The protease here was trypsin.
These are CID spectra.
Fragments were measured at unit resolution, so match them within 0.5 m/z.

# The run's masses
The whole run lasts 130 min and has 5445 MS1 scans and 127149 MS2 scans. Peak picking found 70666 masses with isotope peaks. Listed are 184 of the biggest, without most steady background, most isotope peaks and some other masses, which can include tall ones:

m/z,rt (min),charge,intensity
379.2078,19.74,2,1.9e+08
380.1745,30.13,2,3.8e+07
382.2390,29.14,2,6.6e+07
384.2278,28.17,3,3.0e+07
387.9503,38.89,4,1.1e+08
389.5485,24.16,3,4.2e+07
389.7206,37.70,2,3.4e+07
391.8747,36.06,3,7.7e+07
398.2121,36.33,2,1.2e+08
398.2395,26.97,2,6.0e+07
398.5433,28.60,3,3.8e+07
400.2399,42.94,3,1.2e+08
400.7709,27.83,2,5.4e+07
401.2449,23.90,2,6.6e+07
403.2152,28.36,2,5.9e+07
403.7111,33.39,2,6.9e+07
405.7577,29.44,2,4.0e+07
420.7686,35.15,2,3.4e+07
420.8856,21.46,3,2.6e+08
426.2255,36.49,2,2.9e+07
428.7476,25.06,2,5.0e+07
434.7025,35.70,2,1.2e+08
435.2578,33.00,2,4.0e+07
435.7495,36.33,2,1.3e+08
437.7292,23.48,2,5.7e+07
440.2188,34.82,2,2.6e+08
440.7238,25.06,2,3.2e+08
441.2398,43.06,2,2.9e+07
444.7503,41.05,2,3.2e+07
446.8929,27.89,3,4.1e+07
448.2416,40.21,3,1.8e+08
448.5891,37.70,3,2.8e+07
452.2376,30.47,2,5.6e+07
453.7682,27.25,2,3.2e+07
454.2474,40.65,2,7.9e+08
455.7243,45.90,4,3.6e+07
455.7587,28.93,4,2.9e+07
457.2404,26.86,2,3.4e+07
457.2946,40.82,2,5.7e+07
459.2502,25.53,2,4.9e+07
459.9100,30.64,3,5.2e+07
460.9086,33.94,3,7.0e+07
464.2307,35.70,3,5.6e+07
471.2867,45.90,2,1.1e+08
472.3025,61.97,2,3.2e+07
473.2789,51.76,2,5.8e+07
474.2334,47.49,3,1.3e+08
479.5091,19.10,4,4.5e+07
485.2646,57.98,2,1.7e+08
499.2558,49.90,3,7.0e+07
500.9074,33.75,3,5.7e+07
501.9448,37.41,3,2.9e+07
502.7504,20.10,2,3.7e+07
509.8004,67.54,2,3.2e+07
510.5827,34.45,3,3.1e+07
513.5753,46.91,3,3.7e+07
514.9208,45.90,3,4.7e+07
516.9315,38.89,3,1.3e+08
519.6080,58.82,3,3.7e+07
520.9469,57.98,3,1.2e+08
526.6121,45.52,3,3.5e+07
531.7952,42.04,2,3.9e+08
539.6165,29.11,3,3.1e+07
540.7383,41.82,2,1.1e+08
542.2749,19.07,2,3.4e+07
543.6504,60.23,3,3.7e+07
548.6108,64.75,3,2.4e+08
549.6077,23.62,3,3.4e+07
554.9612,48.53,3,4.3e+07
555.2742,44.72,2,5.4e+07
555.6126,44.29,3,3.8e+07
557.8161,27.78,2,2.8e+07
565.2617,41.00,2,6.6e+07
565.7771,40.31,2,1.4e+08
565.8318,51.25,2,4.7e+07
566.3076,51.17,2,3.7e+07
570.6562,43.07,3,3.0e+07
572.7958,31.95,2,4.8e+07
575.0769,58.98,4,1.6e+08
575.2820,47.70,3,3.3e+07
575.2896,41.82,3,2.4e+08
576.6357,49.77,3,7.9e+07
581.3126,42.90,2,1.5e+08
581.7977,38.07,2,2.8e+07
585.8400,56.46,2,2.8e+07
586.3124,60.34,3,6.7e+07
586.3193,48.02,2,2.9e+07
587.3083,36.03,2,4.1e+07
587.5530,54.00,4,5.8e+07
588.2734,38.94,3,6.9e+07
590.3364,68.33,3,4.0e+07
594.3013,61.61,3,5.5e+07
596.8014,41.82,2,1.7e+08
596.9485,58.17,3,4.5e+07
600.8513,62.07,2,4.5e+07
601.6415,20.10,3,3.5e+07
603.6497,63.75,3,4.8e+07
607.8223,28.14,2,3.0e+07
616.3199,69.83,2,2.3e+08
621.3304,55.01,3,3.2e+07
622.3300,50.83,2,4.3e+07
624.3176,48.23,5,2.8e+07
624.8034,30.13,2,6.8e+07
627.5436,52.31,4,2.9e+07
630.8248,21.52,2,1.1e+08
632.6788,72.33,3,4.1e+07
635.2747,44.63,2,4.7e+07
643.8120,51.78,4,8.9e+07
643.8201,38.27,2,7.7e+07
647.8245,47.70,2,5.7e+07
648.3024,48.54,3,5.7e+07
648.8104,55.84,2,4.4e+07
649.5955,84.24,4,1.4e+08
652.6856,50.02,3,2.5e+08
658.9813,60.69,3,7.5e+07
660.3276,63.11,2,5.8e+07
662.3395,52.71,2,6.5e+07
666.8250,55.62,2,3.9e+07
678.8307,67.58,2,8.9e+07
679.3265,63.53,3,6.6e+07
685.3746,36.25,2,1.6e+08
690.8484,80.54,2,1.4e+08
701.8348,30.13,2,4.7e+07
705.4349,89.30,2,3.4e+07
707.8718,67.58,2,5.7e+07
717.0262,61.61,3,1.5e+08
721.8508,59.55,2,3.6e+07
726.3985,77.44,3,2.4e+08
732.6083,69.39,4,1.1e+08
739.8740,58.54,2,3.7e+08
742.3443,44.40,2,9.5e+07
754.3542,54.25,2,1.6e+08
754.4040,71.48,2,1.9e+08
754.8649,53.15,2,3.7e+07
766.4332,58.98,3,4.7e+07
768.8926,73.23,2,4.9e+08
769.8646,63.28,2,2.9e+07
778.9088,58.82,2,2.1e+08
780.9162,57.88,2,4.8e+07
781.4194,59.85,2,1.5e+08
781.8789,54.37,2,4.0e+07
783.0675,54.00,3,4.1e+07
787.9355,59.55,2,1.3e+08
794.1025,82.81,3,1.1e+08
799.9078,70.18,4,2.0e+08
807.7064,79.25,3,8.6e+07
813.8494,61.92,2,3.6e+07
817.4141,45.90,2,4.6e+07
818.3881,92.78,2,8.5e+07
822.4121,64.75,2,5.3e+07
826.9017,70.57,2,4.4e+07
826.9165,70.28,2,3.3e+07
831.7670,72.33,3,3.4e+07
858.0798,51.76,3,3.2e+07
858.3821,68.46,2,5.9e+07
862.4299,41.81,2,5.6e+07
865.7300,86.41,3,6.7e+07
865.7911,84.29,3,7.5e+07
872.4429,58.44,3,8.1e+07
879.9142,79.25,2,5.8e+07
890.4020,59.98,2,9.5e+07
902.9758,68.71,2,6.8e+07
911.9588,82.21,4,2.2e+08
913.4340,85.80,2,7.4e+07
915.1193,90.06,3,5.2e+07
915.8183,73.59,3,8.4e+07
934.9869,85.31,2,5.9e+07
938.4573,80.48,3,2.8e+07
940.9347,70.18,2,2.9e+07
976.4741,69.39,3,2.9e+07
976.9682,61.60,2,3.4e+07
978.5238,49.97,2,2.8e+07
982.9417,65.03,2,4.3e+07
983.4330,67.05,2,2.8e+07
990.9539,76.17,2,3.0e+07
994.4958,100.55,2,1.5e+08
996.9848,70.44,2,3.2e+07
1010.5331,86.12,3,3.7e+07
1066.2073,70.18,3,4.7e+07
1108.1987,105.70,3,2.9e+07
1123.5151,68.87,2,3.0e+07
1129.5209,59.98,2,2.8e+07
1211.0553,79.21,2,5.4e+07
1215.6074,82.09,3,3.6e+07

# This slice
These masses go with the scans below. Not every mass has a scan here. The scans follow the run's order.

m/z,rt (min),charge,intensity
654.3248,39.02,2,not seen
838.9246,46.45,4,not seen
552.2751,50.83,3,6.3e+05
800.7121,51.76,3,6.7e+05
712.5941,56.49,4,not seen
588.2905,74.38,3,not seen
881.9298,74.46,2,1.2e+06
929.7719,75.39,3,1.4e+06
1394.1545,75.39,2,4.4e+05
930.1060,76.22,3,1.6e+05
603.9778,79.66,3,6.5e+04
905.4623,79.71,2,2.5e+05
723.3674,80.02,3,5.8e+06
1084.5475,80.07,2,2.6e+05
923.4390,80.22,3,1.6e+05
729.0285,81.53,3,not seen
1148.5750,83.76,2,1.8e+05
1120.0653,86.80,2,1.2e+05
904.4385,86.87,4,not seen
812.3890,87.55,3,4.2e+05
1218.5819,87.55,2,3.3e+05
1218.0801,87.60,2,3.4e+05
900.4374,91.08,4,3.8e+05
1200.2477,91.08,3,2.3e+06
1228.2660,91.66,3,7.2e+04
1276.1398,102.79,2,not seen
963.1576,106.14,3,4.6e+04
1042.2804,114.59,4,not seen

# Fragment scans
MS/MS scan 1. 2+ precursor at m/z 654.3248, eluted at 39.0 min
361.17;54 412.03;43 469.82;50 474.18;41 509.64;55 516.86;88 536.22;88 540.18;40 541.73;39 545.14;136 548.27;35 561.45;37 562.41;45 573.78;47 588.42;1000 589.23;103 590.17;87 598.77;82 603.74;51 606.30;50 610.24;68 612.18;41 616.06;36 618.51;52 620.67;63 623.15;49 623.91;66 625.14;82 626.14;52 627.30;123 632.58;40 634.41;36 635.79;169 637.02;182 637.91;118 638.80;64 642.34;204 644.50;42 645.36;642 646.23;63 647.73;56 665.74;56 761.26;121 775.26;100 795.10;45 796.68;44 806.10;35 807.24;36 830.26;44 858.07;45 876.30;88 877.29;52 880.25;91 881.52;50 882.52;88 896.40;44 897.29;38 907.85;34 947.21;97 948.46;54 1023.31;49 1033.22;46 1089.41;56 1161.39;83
Top candidate: AFAAADSFDHKK (confidence 99%)
Peak annotations: 412.03 (y_3+), 761.26 (y_6+), 876.30 (y_7+), 947.21 (y_8+), 1089.41 (y_10+), 545.14 (y_10++), 361.17 (b_4+), 896.40 (b_9+), 1033.22 (b_10+), 1161.39 (b_11+), 536.22 (y_10-H2O++), 616.06 (b_7-H2O+), 645.36 (precursor-H2O++), 877.29 (y_7+ 13C)

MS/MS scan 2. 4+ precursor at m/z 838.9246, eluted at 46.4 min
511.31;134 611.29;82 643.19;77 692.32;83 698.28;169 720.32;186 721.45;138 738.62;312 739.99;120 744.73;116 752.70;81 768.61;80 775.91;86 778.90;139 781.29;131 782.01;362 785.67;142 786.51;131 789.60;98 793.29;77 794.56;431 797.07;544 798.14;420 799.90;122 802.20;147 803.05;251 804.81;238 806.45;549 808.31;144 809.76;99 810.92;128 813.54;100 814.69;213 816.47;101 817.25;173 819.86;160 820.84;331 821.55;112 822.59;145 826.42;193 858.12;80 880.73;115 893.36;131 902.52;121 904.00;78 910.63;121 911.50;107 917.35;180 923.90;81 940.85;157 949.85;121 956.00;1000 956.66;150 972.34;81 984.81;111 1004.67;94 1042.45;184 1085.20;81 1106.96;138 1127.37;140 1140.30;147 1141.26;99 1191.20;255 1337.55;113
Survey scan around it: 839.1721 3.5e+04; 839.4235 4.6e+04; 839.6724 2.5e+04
Top candidate: TEEKPEEEPAPEEHKPQSLQELVSHTVVR (confidence 90%)
Peak annotations: 611.29 (y_5+), 698.28 (y_6+), 1106.96 (y_19++), 738.62 (y_19+++), 1191.20 (y_21++), 794.56 (y_21+++), 956.00 (y_25+++), 972.34 (b_8+), 1140.30 (b_10+), 893.36 (y_8-NH3+), 797.07 (y_14++ or y_7+), 1141.26 (b_10+ 13C)

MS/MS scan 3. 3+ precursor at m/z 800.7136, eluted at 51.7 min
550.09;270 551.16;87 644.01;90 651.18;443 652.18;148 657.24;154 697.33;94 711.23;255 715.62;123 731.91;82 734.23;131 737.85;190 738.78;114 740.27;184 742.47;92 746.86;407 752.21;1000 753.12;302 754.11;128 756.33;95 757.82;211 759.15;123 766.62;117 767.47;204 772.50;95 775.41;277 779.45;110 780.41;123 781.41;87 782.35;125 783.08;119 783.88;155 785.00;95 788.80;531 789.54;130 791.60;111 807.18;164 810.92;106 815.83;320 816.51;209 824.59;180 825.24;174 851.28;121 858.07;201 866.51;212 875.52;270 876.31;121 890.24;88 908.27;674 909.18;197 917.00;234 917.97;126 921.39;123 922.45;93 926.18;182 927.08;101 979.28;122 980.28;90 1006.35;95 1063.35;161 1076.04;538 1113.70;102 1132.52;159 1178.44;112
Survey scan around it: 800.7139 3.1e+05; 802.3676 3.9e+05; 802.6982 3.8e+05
Top candidate: KDAGWYTVSAVNEAGVTTC(cam)NTR (confidence 99%)
Peak annotations: 550.09 (y_4+), 651.18 (y_5+), 752.21 (y_6+), 851.28 (y_7+), 908.27 (y_8+), 979.28 (y_9+), 740.27 (y_14++), 921.39 (b_8+), 1178.44 (b_11+), 711.23 (b_13++), 746.86 (b_14++), 775.41 (b_15++), 875.52 (b_17++), 926.18 (b_18++), 1113.70 (b_21++), 815.83 (b_16-H2O++), 551.16 (y_4+ 13C), 652.18 (y_5+ 13C), 753.12 (y_6+ 13C), 909.18 (y_8+ 13C), 922.45 (b_8+ 13C), 980.28 (y_9+ 13C)

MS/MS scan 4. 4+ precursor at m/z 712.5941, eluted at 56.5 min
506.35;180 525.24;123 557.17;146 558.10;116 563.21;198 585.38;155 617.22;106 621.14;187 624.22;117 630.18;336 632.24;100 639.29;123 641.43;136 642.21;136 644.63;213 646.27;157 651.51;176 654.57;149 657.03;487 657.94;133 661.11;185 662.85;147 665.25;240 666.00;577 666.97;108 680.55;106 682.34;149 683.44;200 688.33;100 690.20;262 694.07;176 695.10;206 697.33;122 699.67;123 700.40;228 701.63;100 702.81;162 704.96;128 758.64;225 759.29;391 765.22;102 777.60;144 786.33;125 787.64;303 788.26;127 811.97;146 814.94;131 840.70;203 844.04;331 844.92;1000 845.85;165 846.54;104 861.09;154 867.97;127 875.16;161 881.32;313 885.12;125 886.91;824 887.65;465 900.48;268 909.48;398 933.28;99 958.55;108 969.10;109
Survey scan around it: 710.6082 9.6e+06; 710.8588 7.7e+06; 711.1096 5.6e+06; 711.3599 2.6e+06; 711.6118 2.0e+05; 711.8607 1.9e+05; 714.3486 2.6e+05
Top candidate: IGEEQSAEDAEDGPPELLFIHGGHTAK (confidence 45%)
Peak annotations: 759.29 (y_14++), 787.64 (y_15++), 844.92 (y_16++), 909.48 (y_17++), 557.17 (b_5+)

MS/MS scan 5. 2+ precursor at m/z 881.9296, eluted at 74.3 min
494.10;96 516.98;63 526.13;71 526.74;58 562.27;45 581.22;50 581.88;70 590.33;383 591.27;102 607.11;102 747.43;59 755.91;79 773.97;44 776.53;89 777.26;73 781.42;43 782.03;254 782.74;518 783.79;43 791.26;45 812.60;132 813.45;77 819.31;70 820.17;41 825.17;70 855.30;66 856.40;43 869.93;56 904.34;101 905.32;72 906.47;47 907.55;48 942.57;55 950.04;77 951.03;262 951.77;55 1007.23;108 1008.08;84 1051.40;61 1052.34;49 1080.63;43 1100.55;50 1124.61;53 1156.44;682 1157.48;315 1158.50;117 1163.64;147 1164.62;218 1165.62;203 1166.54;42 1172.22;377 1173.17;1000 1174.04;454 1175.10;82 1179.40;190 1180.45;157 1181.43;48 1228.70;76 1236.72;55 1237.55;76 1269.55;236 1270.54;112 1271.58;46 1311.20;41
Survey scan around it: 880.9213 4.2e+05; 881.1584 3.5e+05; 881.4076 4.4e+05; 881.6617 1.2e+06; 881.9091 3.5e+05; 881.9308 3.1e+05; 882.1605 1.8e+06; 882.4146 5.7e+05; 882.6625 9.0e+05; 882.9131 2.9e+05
Top candidate: no peptide assigned

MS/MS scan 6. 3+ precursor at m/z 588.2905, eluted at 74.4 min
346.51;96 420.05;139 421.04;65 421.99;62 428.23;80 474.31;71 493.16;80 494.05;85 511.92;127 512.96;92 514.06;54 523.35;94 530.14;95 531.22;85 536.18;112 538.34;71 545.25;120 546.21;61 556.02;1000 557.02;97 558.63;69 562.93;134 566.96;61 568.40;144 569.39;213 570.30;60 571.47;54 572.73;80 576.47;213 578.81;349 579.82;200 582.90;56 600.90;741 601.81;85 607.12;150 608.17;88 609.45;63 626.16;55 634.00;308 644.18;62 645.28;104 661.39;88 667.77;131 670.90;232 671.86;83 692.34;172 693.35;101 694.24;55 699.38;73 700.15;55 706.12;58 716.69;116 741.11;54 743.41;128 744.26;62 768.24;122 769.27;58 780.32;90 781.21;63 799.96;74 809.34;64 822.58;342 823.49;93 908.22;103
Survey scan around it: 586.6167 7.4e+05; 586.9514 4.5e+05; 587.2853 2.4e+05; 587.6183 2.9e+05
Top candidate: TDNYIN(deam)GEYFATIIK (confidence 90%)
Peak annotations: 474.31 (y_4+), 545.25 (y_5+), 692.34 (y_6+), 428.23 (y_7++), 578.81 (y_10++), 716.69 (y_12++), 494.05 (b_4+), 607.12 (b_5+), 908.22 (b_8+), 536.18 (b_9++), 645.28 (b_11++), 600.90 (b_10-H2O++), 743.41 (b_13-H2O++), 693.35 (y_6+ 13C)

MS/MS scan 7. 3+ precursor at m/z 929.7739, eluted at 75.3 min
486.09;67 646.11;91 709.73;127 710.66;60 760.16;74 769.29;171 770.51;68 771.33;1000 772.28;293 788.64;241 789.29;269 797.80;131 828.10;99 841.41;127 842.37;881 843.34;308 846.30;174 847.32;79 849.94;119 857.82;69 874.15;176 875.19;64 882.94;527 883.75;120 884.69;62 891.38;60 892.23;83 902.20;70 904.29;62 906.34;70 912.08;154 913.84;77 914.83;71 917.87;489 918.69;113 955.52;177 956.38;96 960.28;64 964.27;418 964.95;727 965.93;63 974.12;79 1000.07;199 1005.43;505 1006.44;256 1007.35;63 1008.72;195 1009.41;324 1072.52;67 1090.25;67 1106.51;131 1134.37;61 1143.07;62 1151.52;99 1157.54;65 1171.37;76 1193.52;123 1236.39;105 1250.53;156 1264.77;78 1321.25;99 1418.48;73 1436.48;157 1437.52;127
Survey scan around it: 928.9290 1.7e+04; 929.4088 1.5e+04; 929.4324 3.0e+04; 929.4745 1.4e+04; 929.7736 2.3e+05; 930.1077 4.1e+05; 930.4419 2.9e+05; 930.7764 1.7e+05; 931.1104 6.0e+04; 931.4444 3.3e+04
Top candidate: VDGDVC(cam)SLNEFSITGSTYAPEGEVLK (confidence 99%)
Peak annotations: 771.33 (y_7+), 842.37 (y_8+), 1005.43 (y_9+), 1106.51 (y_10+), 1193.52 (y_11+), 1250.53 (y_12+), 849.94 (y_16++), 1151.52 (y_21++), 486.09 (b_5+), 646.11 (b_6+), 846.30 (b_8+), 960.28 (b_9+), 1236.39 (b_11+), 1436.48 (b_13+), 769.29 (b_14++), 797.80 (b_15++), 841.41 (b_16++), 892.23 (b_17++), 1009.41 (b_19++), 1321.25 (b_25++), 1418.48 (b_13-H2O+), 709.73 (b_13-H2O++), 882.94 (b_17-H2O++), 964.27 (b_18-H2O++), 1000.07 (b_19-H2O++), 772.28 (y_7+ 13C), 843.34 (y_8+ 13C), 847.32 (b_8+ 13C), 1006.44 (y_9+ 13C), 1437.52 (b_13+ 13C)

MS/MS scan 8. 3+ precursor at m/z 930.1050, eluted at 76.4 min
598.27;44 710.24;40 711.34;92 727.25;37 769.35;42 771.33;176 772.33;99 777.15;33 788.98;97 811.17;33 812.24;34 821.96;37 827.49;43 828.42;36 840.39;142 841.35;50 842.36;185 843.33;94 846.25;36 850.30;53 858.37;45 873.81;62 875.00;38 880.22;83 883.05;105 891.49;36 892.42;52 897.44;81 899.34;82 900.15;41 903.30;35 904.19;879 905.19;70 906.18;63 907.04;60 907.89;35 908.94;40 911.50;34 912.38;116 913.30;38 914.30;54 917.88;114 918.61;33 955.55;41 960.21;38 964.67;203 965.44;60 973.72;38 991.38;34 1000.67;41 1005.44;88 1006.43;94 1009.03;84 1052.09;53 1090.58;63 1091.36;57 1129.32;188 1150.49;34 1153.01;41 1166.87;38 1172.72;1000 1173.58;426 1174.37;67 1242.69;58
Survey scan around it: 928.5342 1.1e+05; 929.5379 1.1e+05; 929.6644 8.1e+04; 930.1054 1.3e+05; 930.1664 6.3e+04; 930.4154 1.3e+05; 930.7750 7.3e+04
Top candidate: VDGDVC(cam)SLNEFSITGSTYAPEGEVLK selected as M+1 (confidence 60%)
Peak annotations: 771.33 (y_7+), 842.36 (y_8+), 1005.44 (y_9+), 846.25 (b_8+), 960.21 (b_9+), 1009.03 (b_19++), 788.98 (b_15-H2O++), 883.05 (b_17-H2O++), 772.33 (y_7+ 13C), 843.33 (y_8+ 13C)

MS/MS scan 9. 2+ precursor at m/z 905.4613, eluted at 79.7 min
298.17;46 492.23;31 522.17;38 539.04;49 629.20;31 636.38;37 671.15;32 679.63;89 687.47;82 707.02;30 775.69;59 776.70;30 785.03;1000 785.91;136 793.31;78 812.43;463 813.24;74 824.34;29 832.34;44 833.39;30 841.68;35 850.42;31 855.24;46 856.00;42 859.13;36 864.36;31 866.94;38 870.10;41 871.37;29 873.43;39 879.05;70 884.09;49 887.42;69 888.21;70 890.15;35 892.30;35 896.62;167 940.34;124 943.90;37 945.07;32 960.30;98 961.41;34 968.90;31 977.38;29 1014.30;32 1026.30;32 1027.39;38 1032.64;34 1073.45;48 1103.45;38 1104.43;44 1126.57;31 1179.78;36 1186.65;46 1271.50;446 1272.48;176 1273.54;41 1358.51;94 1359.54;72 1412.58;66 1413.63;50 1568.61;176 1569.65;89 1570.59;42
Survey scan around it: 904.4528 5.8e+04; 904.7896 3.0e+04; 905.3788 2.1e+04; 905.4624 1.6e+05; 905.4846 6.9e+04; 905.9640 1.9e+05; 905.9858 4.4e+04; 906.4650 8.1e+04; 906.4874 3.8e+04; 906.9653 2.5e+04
Top candidate: QLPLSPAYFGEDGIFR (confidence 99%)
Peak annotations: 492.23 (y_4+), 793.31 (y_7+), 940.34 (y_8+), 1103.45 (y_9+), 1271.50 (y_11+), 1358.51 (y_12+), 679.63 (y_12++), 1568.61 (y_14+), 785.03 (y_14++), 522.17 (b_5-NH3+), 896.62 (precursor-H2O++), 1272.48 (y_11+ 13C), 1359.54 (y_12+ 13C), 1569.65 (y_14+ 13C)

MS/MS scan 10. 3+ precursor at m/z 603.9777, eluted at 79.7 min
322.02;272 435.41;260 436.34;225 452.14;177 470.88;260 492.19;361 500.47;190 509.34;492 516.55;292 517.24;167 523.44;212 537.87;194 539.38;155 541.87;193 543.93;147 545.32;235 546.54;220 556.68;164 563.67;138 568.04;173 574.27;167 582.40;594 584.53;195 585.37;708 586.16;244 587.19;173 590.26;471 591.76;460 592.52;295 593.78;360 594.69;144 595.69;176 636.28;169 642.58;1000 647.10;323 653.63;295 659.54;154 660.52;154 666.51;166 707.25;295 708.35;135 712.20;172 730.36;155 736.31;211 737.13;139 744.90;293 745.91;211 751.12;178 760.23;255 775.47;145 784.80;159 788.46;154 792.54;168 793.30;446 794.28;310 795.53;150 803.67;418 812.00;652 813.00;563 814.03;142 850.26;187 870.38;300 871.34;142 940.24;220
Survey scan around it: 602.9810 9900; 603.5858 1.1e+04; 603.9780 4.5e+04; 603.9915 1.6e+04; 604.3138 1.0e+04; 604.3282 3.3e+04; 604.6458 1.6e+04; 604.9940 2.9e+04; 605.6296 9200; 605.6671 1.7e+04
Same neutral mass as scan 9, at another charge and at about the same time. Recurring here: scan 9's y_4+, y_7+ and y_14++.
Top candidate: QLPLSPAYFGEDGIFR (confidence 99%)
Peak annotations: 322.02 (y_2+), 492.19 (y_4+), 736.31 (y_6+), 793.30 (y_7+), 470.88 (y_8++), 784.80 (y_14++), 452.14 (b_4+), 707.25 (b_7+), 870.38 (b_8+), 509.34 (b_9++), 537.87 (b_10++), 744.90 (b_14++), 590.26 (y_5-NH3+), 636.28 (b_6+ or y_11++), 708.35 (b_7+ 13C), 871.34 (b_8+ 13C)

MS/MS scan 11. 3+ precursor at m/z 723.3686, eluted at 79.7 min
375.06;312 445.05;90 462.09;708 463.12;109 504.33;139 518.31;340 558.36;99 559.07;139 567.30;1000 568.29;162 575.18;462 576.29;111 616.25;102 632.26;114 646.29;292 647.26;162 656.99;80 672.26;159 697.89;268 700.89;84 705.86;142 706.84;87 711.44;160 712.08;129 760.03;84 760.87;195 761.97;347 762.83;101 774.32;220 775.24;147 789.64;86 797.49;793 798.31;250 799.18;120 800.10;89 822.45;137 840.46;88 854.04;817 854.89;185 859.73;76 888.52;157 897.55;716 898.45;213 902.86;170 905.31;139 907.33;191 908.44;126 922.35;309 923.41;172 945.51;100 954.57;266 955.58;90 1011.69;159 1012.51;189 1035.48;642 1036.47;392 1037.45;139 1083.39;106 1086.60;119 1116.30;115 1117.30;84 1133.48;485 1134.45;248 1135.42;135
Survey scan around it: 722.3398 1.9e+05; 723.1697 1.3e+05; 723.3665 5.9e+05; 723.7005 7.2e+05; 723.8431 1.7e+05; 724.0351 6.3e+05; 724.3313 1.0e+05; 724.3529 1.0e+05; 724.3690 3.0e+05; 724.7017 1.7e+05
Top candidate: KIEFEQFLPMMQAISNNK (confidence 99%)
Peak annotations: 375.06 (y_3+), 462.09 (y_4+), 575.18 (y_5+), 646.29 (y_6+), 774.32 (y_7+), 905.31 (y_8+), 1133.48 (y_10+), 567.30 (y_10++), 922.35 (b_7+), 1035.48 (b_8+), 632.26 (b_10++), 761.97 (b_12++), 797.49 (b_13++), 854.04 (b_14++), 897.55 (b_15++), 954.57 (b_16++), 945.51 (b_16-H2O++), 518.31 (b_4+ or b_8++), 1011.69 (b_17++ or y_17-H2O++), 463.12 (y_4+ 13C), 576.29 (y_5+ 13C), 923.41 (b_7+ 13C), 1134.45 (y_10+ 13C)

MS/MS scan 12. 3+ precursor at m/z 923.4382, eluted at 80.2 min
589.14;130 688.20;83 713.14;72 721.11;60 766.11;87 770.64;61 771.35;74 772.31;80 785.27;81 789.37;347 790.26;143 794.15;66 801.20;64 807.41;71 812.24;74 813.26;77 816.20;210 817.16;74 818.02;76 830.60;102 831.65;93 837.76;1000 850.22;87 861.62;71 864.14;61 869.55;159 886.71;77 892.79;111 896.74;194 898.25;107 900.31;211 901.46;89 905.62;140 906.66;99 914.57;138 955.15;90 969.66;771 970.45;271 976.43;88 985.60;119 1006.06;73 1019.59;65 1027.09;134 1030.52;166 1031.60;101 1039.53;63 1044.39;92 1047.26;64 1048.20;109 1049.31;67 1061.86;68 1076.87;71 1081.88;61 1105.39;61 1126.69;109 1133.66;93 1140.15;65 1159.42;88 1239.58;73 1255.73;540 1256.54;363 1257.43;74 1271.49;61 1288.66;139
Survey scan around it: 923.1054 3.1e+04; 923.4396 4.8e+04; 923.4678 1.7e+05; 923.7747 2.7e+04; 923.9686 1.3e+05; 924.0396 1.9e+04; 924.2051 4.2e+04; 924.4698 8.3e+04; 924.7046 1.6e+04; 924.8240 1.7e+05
Top candidate: EQPFGDGVPLDGDDPEHIQWIFQK selected as M+1 (confidence 65%)
Peak annotations: 969.66 (y_16++), 1133.66 (y_20++), 1255.73 (y_22++), 837.76 (y_22+++), 813.26 (b_8-NH3+)

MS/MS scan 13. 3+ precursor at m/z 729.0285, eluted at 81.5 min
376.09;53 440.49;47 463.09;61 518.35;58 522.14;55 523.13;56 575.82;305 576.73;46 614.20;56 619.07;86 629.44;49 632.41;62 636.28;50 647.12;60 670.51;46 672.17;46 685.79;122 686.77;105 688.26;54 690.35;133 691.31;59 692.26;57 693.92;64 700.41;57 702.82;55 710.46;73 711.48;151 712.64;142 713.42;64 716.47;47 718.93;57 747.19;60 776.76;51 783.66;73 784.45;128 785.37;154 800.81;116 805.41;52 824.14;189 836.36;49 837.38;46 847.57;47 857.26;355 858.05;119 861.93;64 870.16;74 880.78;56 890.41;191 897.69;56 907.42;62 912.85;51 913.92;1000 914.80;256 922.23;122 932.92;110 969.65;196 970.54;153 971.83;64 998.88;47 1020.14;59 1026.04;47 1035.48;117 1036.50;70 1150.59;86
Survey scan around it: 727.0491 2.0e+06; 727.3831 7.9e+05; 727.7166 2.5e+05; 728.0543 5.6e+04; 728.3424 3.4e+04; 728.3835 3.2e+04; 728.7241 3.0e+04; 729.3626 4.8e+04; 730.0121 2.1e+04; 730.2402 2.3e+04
Top candidate: KIEFEQFLPMM(ox)QAISNN(deam)K (confidence 30%) or KIEFEQFLPMM(ox)QAISN(deam)NK (confidence 20%) or KIEFEQFLPM(ox)MQAISN(deam)NK (confidence 15%)
Peak annotations for the leading candidate: 376.09 (y_3+), 463.09 (y_4+), 1150.59 (y_10+), 575.82 (y_10++), 1035.48 (b_8+), 805.41 (b_13++), 861.93 (b_14++), 922.23 (y_8+ or b_7+), 1036.50 (b_8+ 13C)

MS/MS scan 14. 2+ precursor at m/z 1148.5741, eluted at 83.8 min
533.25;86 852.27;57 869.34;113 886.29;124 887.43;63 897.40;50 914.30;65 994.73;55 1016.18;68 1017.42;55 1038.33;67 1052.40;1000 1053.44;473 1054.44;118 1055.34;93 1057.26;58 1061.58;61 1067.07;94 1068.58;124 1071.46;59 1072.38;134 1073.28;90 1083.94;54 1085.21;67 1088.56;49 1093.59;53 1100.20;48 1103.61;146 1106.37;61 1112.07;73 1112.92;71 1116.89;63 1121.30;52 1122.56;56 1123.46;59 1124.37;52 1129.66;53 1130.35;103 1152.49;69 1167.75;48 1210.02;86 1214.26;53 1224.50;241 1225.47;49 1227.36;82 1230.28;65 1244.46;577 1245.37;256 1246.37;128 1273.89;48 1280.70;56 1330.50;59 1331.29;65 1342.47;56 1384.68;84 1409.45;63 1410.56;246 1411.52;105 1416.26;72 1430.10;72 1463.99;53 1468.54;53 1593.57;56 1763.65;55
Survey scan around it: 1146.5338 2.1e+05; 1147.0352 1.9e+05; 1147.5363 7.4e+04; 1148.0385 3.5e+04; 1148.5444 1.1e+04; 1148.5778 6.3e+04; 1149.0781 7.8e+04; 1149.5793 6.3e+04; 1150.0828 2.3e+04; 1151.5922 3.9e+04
Top candidate: ALNLTC(cam)NVWGDPPPEVSWLK (confidence 90%)
Peak annotations: 533.25 (y_4+), 1052.40 (y_9+), 1224.50 (y_11+), 1410.56 (y_12+), 886.29 (b_8+), 1072.38 (b_9+), 1244.46 (b_11+), 1763.65 (b_16+), 869.34 (b_8-NH3+), 1227.36 (b_11-NH3+), 887.43 (b_8+ 13C), 1053.44 (y_9+ 13C), 1073.28 (b_9+ 13C), 1225.47 (y_11+ 13C), 1245.37 (b_11+ 13C), 1411.52 (y_12+ 13C)

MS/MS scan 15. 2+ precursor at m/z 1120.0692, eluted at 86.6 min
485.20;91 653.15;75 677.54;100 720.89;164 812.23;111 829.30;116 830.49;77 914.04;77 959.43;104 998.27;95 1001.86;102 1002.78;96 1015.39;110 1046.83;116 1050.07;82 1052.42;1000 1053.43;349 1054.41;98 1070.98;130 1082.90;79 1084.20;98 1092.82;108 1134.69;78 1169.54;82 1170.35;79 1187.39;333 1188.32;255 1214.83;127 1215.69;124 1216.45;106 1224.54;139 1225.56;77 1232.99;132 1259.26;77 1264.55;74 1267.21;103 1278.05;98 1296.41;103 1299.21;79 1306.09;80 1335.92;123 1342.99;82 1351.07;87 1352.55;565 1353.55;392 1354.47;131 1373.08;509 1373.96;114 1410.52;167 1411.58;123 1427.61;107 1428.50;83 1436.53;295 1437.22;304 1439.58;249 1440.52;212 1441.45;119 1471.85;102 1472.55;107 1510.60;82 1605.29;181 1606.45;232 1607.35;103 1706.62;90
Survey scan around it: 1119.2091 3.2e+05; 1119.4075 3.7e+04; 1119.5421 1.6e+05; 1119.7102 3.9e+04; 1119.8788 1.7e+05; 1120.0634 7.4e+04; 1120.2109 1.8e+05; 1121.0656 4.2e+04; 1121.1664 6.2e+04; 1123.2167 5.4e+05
Relative to scan 14, the neutral mass is about 57.01 Da lighter. Shared peaks include that scan's y_9+, y_11+ and y_12+. Shifted by that mass: that scan's b_8+ to 829.30, b_9+ to 1015.39, b_11+ to 1187.39, b_16+ to 1706.62.
Top candidate: ALNLTCNVWGDPPPEVSWLK (confidence 80%)
Peak annotations: 1052.42 (y_9+), 1224.54 (y_11+), 1410.52 (y_12+), 829.30 (b_8+), 1015.39 (b_9+), 1187.39 (b_11+), 1706.62 (b_16+), 812.23 (b_8-NH3+), 998.27 (b_9-NH3+), 1169.54 (b_11-H2O+), 485.20 (a_5+), 830.49 (b_8+ 13C), 1053.43 (y_9+ 13C), 1188.32 (b_11+ 13C), 1225.56 (y_11+ 13C), 1411.58 (y_12+ 13C)

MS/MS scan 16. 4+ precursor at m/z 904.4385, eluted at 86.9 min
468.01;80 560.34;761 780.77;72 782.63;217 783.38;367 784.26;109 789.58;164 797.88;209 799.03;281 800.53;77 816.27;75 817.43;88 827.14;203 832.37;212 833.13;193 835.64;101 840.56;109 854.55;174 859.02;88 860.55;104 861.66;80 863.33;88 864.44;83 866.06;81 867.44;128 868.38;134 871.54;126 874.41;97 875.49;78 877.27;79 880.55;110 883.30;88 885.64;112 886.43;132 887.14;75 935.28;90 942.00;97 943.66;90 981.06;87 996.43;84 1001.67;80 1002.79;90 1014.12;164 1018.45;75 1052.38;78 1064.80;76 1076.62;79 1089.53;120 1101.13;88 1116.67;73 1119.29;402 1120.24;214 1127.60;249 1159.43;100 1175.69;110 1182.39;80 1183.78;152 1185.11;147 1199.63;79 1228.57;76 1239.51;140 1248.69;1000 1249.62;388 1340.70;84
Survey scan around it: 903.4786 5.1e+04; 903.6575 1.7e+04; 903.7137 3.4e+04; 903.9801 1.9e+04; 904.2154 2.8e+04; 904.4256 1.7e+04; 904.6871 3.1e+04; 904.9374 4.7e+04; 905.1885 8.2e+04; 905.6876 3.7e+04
Top candidate: IGYNPATVPFVPISGWHGDNMLEPSPNM(ox)PWFK (confidence 60%)
Peak annotations: 935.28 (y_7+), 1119.29 (y_9+), 1228.57 (y_21++), 816.27 (b_8+), 1159.43 (b_11+), 1127.60 (b_21++), 1340.70 (b_25++), 560.34 (y_9++ or y_4-NH3+), 1248.69 (y_10+ or b_23++), 1120.24 (y_9+ 13C)

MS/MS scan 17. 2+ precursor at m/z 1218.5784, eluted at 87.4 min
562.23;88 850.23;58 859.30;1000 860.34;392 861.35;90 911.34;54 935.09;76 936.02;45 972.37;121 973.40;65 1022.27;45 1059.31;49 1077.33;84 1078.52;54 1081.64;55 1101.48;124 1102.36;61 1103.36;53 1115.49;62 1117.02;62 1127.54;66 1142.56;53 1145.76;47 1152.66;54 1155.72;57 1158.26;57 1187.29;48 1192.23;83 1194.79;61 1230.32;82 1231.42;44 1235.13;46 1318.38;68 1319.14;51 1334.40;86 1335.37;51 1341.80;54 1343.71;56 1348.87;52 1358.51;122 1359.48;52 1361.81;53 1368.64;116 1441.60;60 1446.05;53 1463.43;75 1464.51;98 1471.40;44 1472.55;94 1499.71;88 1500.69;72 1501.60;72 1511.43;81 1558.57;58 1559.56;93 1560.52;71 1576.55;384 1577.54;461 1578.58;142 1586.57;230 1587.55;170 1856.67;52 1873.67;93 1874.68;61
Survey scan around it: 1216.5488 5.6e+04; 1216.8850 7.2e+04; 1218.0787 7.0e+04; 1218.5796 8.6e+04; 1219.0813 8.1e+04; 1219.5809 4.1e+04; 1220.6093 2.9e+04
Top candidate: VFEEMNVDLQEELPSLWNSR selected as M+1 (confidence 55%) or VFEEMN(deam)VDLQEELPSLWNSR (confidence 30%)
Peak annotations for the leading candidate: 562.23 (y_4+), 859.30 (y_7+), 972.37 (y_8+), 1101.48 (y_9+), 1230.32 (y_10+), 1358.51 (y_11+), 1586.57 (y_13+), 1077.33 (b_9+), 1334.40 (b_11+), 1463.43 (b_12+), 1576.55 (b_13+), 1873.67 (b_16+), 1059.31 (b_9-H2O+), 1558.57 (b_13-H2O+), 1559.56 (b_13-NH3+), 1856.67 (b_16-NH3+), 860.34 (y_7+ 13C), 973.40 (y_8+ 13C), 1078.52 (b_9+ 13C), 1102.36 (y_9+ 13C), 1231.42 (y_10+ 13C), 1335.37 (b_11+ 13C), 1359.48 (y_11+ 13C), 1560.52 (b_13-NH3+ 13C), 1577.54 (b_13+ 13C), 1587.55 (y_13+ 13C), 1874.68 (b_16+ 13C)

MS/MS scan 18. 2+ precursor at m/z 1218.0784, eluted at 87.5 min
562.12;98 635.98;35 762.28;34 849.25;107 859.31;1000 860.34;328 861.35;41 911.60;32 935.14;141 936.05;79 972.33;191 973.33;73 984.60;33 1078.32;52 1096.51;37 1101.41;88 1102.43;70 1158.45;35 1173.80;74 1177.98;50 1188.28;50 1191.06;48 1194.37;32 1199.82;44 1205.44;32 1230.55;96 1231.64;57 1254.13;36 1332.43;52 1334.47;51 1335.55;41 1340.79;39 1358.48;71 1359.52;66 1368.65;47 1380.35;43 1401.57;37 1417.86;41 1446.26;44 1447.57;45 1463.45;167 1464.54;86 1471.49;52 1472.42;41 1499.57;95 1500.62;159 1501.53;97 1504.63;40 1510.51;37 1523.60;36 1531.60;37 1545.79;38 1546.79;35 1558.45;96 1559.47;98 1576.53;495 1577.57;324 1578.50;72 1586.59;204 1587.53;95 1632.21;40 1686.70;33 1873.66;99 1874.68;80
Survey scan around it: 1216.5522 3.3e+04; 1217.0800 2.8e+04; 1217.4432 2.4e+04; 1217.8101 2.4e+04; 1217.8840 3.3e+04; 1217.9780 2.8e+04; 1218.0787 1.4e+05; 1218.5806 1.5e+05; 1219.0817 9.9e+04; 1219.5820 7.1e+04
Top candidate: VFEEMNVDLQEELPSLWNSR (confidence 99%)
Peak annotations: 562.12 (y_4+), 762.28 (y_6+), 859.31 (y_7+), 972.33 (y_8+), 1101.41 (y_9+), 1230.55 (y_10+), 1358.48 (y_11+), 1471.49 (y_12+), 1586.59 (y_13+), 635.98 (b_5+), 849.25 (b_7+), 1205.44 (b_10+), 1334.47 (b_11+), 1463.45 (b_12+), 1576.53 (b_13+), 1873.66 (b_16+), 1188.28 (b_10-NH3+), 1558.45 (b_13-H2O+), 860.34 (y_7+ 13C), 973.33 (y_8+ 13C), 1102.43 (y_9+ 13C), 1231.64 (y_10+ 13C), 1335.55 (b_11+ 13C), 1359.52 (y_11+ 13C), 1464.54 (b_12+ 13C), 1472.42 (y_12+ 13C), 1559.47 (b_13-H2O+ 13C), 1577.57 (b_13+ 13C), 1587.53 (y_13+ 13C), 1874.68 (b_16+ 13C)

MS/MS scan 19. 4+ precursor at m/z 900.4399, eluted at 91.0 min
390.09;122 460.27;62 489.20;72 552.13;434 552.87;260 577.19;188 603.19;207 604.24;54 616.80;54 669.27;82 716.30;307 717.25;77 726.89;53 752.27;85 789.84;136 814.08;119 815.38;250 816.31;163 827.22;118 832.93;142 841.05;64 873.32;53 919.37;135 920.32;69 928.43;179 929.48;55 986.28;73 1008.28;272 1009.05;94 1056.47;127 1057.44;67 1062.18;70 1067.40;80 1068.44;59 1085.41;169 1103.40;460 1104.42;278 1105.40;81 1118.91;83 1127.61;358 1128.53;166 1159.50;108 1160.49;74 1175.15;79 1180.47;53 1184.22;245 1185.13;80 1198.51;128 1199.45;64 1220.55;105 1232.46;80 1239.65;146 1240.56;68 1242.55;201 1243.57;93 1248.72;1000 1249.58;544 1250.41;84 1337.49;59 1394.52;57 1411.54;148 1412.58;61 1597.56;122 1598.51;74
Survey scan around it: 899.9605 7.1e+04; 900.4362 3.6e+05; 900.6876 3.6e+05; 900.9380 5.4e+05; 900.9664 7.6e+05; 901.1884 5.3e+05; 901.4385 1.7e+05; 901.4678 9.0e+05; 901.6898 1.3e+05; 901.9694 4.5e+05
Top candidate: IGYNPATVPFVPISGWHGDNMLEPSPNMPWFK (confidence 90%)
Peak annotations: 577.19 (y_4+), 919.37 (y_7+), 460.27 (y_7++), 1103.40 (y_9+), 552.13 (y_9++), 1232.46 (y_10+), 616.80 (y_10++), 1220.55 (y_21++), 814.08 (y_21+++), 928.43 (y_24+++), 1159.50 (b_11+), 1062.18 (b_20++), 1127.61 (b_21++), 1184.22 (b_22++), 1248.72 (b_23++), 1085.41 (y_9-H2O+), 1175.15 (b_22-H2O++), 1118.91 (b_21-NH3++ or b_21-H2O++), 1239.65 (b_23-H2O++ or b_12-NH3+), 920.32 (y_7+ 13C), 1104.42 (y_9+ 13C), 1160.49 (b_11+ 13C)

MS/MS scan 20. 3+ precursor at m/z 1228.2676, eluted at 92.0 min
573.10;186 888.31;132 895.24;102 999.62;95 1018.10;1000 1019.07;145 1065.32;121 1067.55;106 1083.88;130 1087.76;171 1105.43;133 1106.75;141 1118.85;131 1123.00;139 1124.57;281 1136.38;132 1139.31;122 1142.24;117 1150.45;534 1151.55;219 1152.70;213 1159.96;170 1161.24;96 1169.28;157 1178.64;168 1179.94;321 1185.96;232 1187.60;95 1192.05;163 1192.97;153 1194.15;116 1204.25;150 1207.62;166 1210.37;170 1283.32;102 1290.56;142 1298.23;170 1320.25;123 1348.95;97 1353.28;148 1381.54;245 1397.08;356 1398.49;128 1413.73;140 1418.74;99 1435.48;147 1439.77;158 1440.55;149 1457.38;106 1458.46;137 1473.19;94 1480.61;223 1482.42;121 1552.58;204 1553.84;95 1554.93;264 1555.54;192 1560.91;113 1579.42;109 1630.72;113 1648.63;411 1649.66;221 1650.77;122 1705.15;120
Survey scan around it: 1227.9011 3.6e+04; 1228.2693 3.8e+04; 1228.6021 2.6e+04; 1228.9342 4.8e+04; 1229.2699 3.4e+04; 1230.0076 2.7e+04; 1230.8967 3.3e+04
Top candidate: KC(triox)LGELIC(cam)TLNAANVPAGTEVVC(cam)APPTAYIDFAR (confidence 30%)
Peak annotations: 1150.45 (y_10+), 1381.54 (y_12+), 1480.61 (y_13+), 1018.10 (y_19++), 1067.55 (y_20++), 1124.57 (y_21++), 1159.96 (y_22++), 1439.77 (y_27++), 1552.58 (y_29++), 1648.63 (b_15+), 1630.72 (b_15-H2O+), 1649.66 (b_15+ 13C)

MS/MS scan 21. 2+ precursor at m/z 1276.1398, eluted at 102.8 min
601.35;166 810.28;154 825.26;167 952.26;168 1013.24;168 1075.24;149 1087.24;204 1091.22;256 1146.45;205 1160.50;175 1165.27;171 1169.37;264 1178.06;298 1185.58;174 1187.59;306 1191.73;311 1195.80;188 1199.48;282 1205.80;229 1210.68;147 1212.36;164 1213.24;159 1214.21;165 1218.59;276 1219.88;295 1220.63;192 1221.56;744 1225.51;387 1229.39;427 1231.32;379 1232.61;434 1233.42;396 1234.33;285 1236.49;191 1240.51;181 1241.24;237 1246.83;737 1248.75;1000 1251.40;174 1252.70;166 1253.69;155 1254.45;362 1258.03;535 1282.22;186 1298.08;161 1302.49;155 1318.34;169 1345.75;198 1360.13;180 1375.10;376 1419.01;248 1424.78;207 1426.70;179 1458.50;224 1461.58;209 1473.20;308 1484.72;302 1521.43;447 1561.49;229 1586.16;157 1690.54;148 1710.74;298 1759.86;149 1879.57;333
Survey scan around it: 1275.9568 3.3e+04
Top candidate: LFVQLAGDDMEVSATELMNILNK (confidence 90%)
Peak annotations: 1075.24 (y_9+), 1146.45 (y_10+), 1461.58 (y_13+), 1879.57 (y_17+), 1318.34 (b_12+), 1690.54 (y_15-NH3+), 1458.50 (b_14-H2O+), 601.35 (y_5+ or b_5+)

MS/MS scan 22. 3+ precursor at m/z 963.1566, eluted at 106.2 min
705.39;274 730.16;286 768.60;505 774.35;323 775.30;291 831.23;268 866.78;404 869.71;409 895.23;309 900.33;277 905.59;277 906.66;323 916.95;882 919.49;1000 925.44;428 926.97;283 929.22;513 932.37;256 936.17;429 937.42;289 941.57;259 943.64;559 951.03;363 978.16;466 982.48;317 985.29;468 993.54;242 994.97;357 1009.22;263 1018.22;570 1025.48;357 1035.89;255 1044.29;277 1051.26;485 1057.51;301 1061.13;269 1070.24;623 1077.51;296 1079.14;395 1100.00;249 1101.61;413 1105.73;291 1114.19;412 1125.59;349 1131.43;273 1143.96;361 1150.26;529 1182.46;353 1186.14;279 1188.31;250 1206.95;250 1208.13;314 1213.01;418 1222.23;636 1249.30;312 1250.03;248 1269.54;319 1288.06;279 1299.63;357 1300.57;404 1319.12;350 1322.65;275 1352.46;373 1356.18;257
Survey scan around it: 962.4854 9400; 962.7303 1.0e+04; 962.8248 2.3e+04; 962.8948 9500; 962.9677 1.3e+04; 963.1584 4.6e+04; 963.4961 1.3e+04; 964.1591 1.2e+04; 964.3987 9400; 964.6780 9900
Top candidate: AIQAFGAAGLSSDYPLAQ(deam)FFGWAQTLR (confidence 75%) or AIQAFGAAGLSSDYPLAQFFGWAQTLR selected as M+1 (confidence 5%)
Peak annotations for the leading candidate: 774.35 (y_6+), 831.23 (y_7+), 1125.59 (y_9+), 768.60 (y_13++), 951.03 (y_16++), 994.97 (y_17++), 1051.26 (y_18++), 1288.06 (y_24++), 900.33 (b_10+), 1057.51 (b_21++), 1186.14 (b_23++), 1250.03 (b_24++), 1300.57 (b_25++), 1352.46 (y_25++ or b_14+)

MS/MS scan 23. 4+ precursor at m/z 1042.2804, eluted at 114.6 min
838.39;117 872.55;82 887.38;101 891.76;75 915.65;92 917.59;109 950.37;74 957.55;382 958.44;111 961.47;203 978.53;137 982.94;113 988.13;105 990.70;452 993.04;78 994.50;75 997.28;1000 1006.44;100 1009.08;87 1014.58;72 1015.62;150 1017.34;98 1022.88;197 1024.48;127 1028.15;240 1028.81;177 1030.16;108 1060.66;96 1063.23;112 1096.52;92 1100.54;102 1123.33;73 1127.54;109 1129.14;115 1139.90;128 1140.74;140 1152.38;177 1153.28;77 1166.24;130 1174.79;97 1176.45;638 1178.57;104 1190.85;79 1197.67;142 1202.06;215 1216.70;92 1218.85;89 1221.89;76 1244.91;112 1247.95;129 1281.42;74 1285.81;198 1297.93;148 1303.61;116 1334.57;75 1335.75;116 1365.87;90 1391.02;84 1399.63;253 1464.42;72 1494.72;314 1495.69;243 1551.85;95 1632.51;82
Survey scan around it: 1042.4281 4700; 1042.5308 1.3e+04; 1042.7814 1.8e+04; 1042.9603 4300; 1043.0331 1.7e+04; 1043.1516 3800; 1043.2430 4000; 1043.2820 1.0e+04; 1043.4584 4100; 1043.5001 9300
Top candidate: YFTDLFDYLPLTALVDGQIFCLHGGLSPSIDTLDHIR (confidence 90%)
Peak annotations: 917.59 (y_17++), 990.70 (y_18++), 1197.67 (y_22++), 1303.61 (y_24++), 1494.72 (y_28++), 997.28 (y_28+++), 1127.54 (y_31+++), 1176.45 (y_32+++), 1178.57 (b_9+), 1218.85 (b_21++), 1028.15 (b_18-H2O++), 1334.57 (b_23-H2O++)

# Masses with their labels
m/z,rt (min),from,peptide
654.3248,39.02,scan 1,AFAAADSFDHKK
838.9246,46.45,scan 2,TEEKPEEEPAPEEHKPQSLQELVSHTVVR
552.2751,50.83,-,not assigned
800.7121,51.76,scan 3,KDAGWYTVSAVNEAGVTTC(cam)NTR
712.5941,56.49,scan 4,IGEEQSAEDAEDGPPELLFIHGGHTAK (only a guess)
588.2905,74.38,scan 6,TDNYIN(deam)GEYFATIIK
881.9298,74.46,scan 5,not assigned
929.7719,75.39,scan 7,VDGDVC(cam)SLNEFSITGSTYAPEGEVLK
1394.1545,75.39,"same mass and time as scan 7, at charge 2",VDGDVC(cam)SLNEFSITGSTYAPEGEVLK
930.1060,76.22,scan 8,VDGDVC(cam)SLNEFSITGSTYAPEGEVLK selected as M+1 (uncertain)
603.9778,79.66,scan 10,QLPLSPAYFGEDGIFR
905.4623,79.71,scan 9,QLPLSPAYFGEDGIFR
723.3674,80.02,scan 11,KIEFEQFLPMMQAISNNK
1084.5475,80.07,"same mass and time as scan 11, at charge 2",KIEFEQFLPMMQAISNNK
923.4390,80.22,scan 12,EQPFGDGVPLDGDDPEHIQWIFQK selected as M+1 (uncertain)
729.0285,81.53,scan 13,KIEFEQFLPMM(ox)QAISNN(deam)K (only a guess)
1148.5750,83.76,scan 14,ALNLTC(cam)NVWGDPPPEVSWLK
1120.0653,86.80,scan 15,ALNLTCNVWGDPPPEVSWLK (uncertain)
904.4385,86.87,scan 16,IGYNPATVPFVPISGWHGDNMLEPSPNM(ox)PWFK (uncertain)
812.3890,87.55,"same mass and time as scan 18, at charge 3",VFEEMNVDLQEELPSLWNSR
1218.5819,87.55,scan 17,VFEEMNVDLQEELPSLWNSR selected as M+1 (modification uncertain)
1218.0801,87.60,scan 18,VFEEMNVDLQEELPSLWNSR
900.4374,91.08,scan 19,IGYNPATVPFVPISGWHGDNMLEPSPNMPWFK
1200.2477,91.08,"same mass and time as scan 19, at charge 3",IGYNPATVPFVPISGWHGDNMLEPSPNMPWFK
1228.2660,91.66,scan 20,KC(triox)LGELIC(cam)TLNAANVPAGTEVVC(cam)APPTAYIDFAR (only a guess)
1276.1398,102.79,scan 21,LFVQLAGDDMEVSATELMNILNK
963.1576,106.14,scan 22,AIQAFGAAGLSSDYPLAQ(deam)FFGWAQTLR (uncertain)
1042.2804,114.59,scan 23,YFTDLFDYLPLTALVDGQIFCLHGGLSPSIDTLDHIR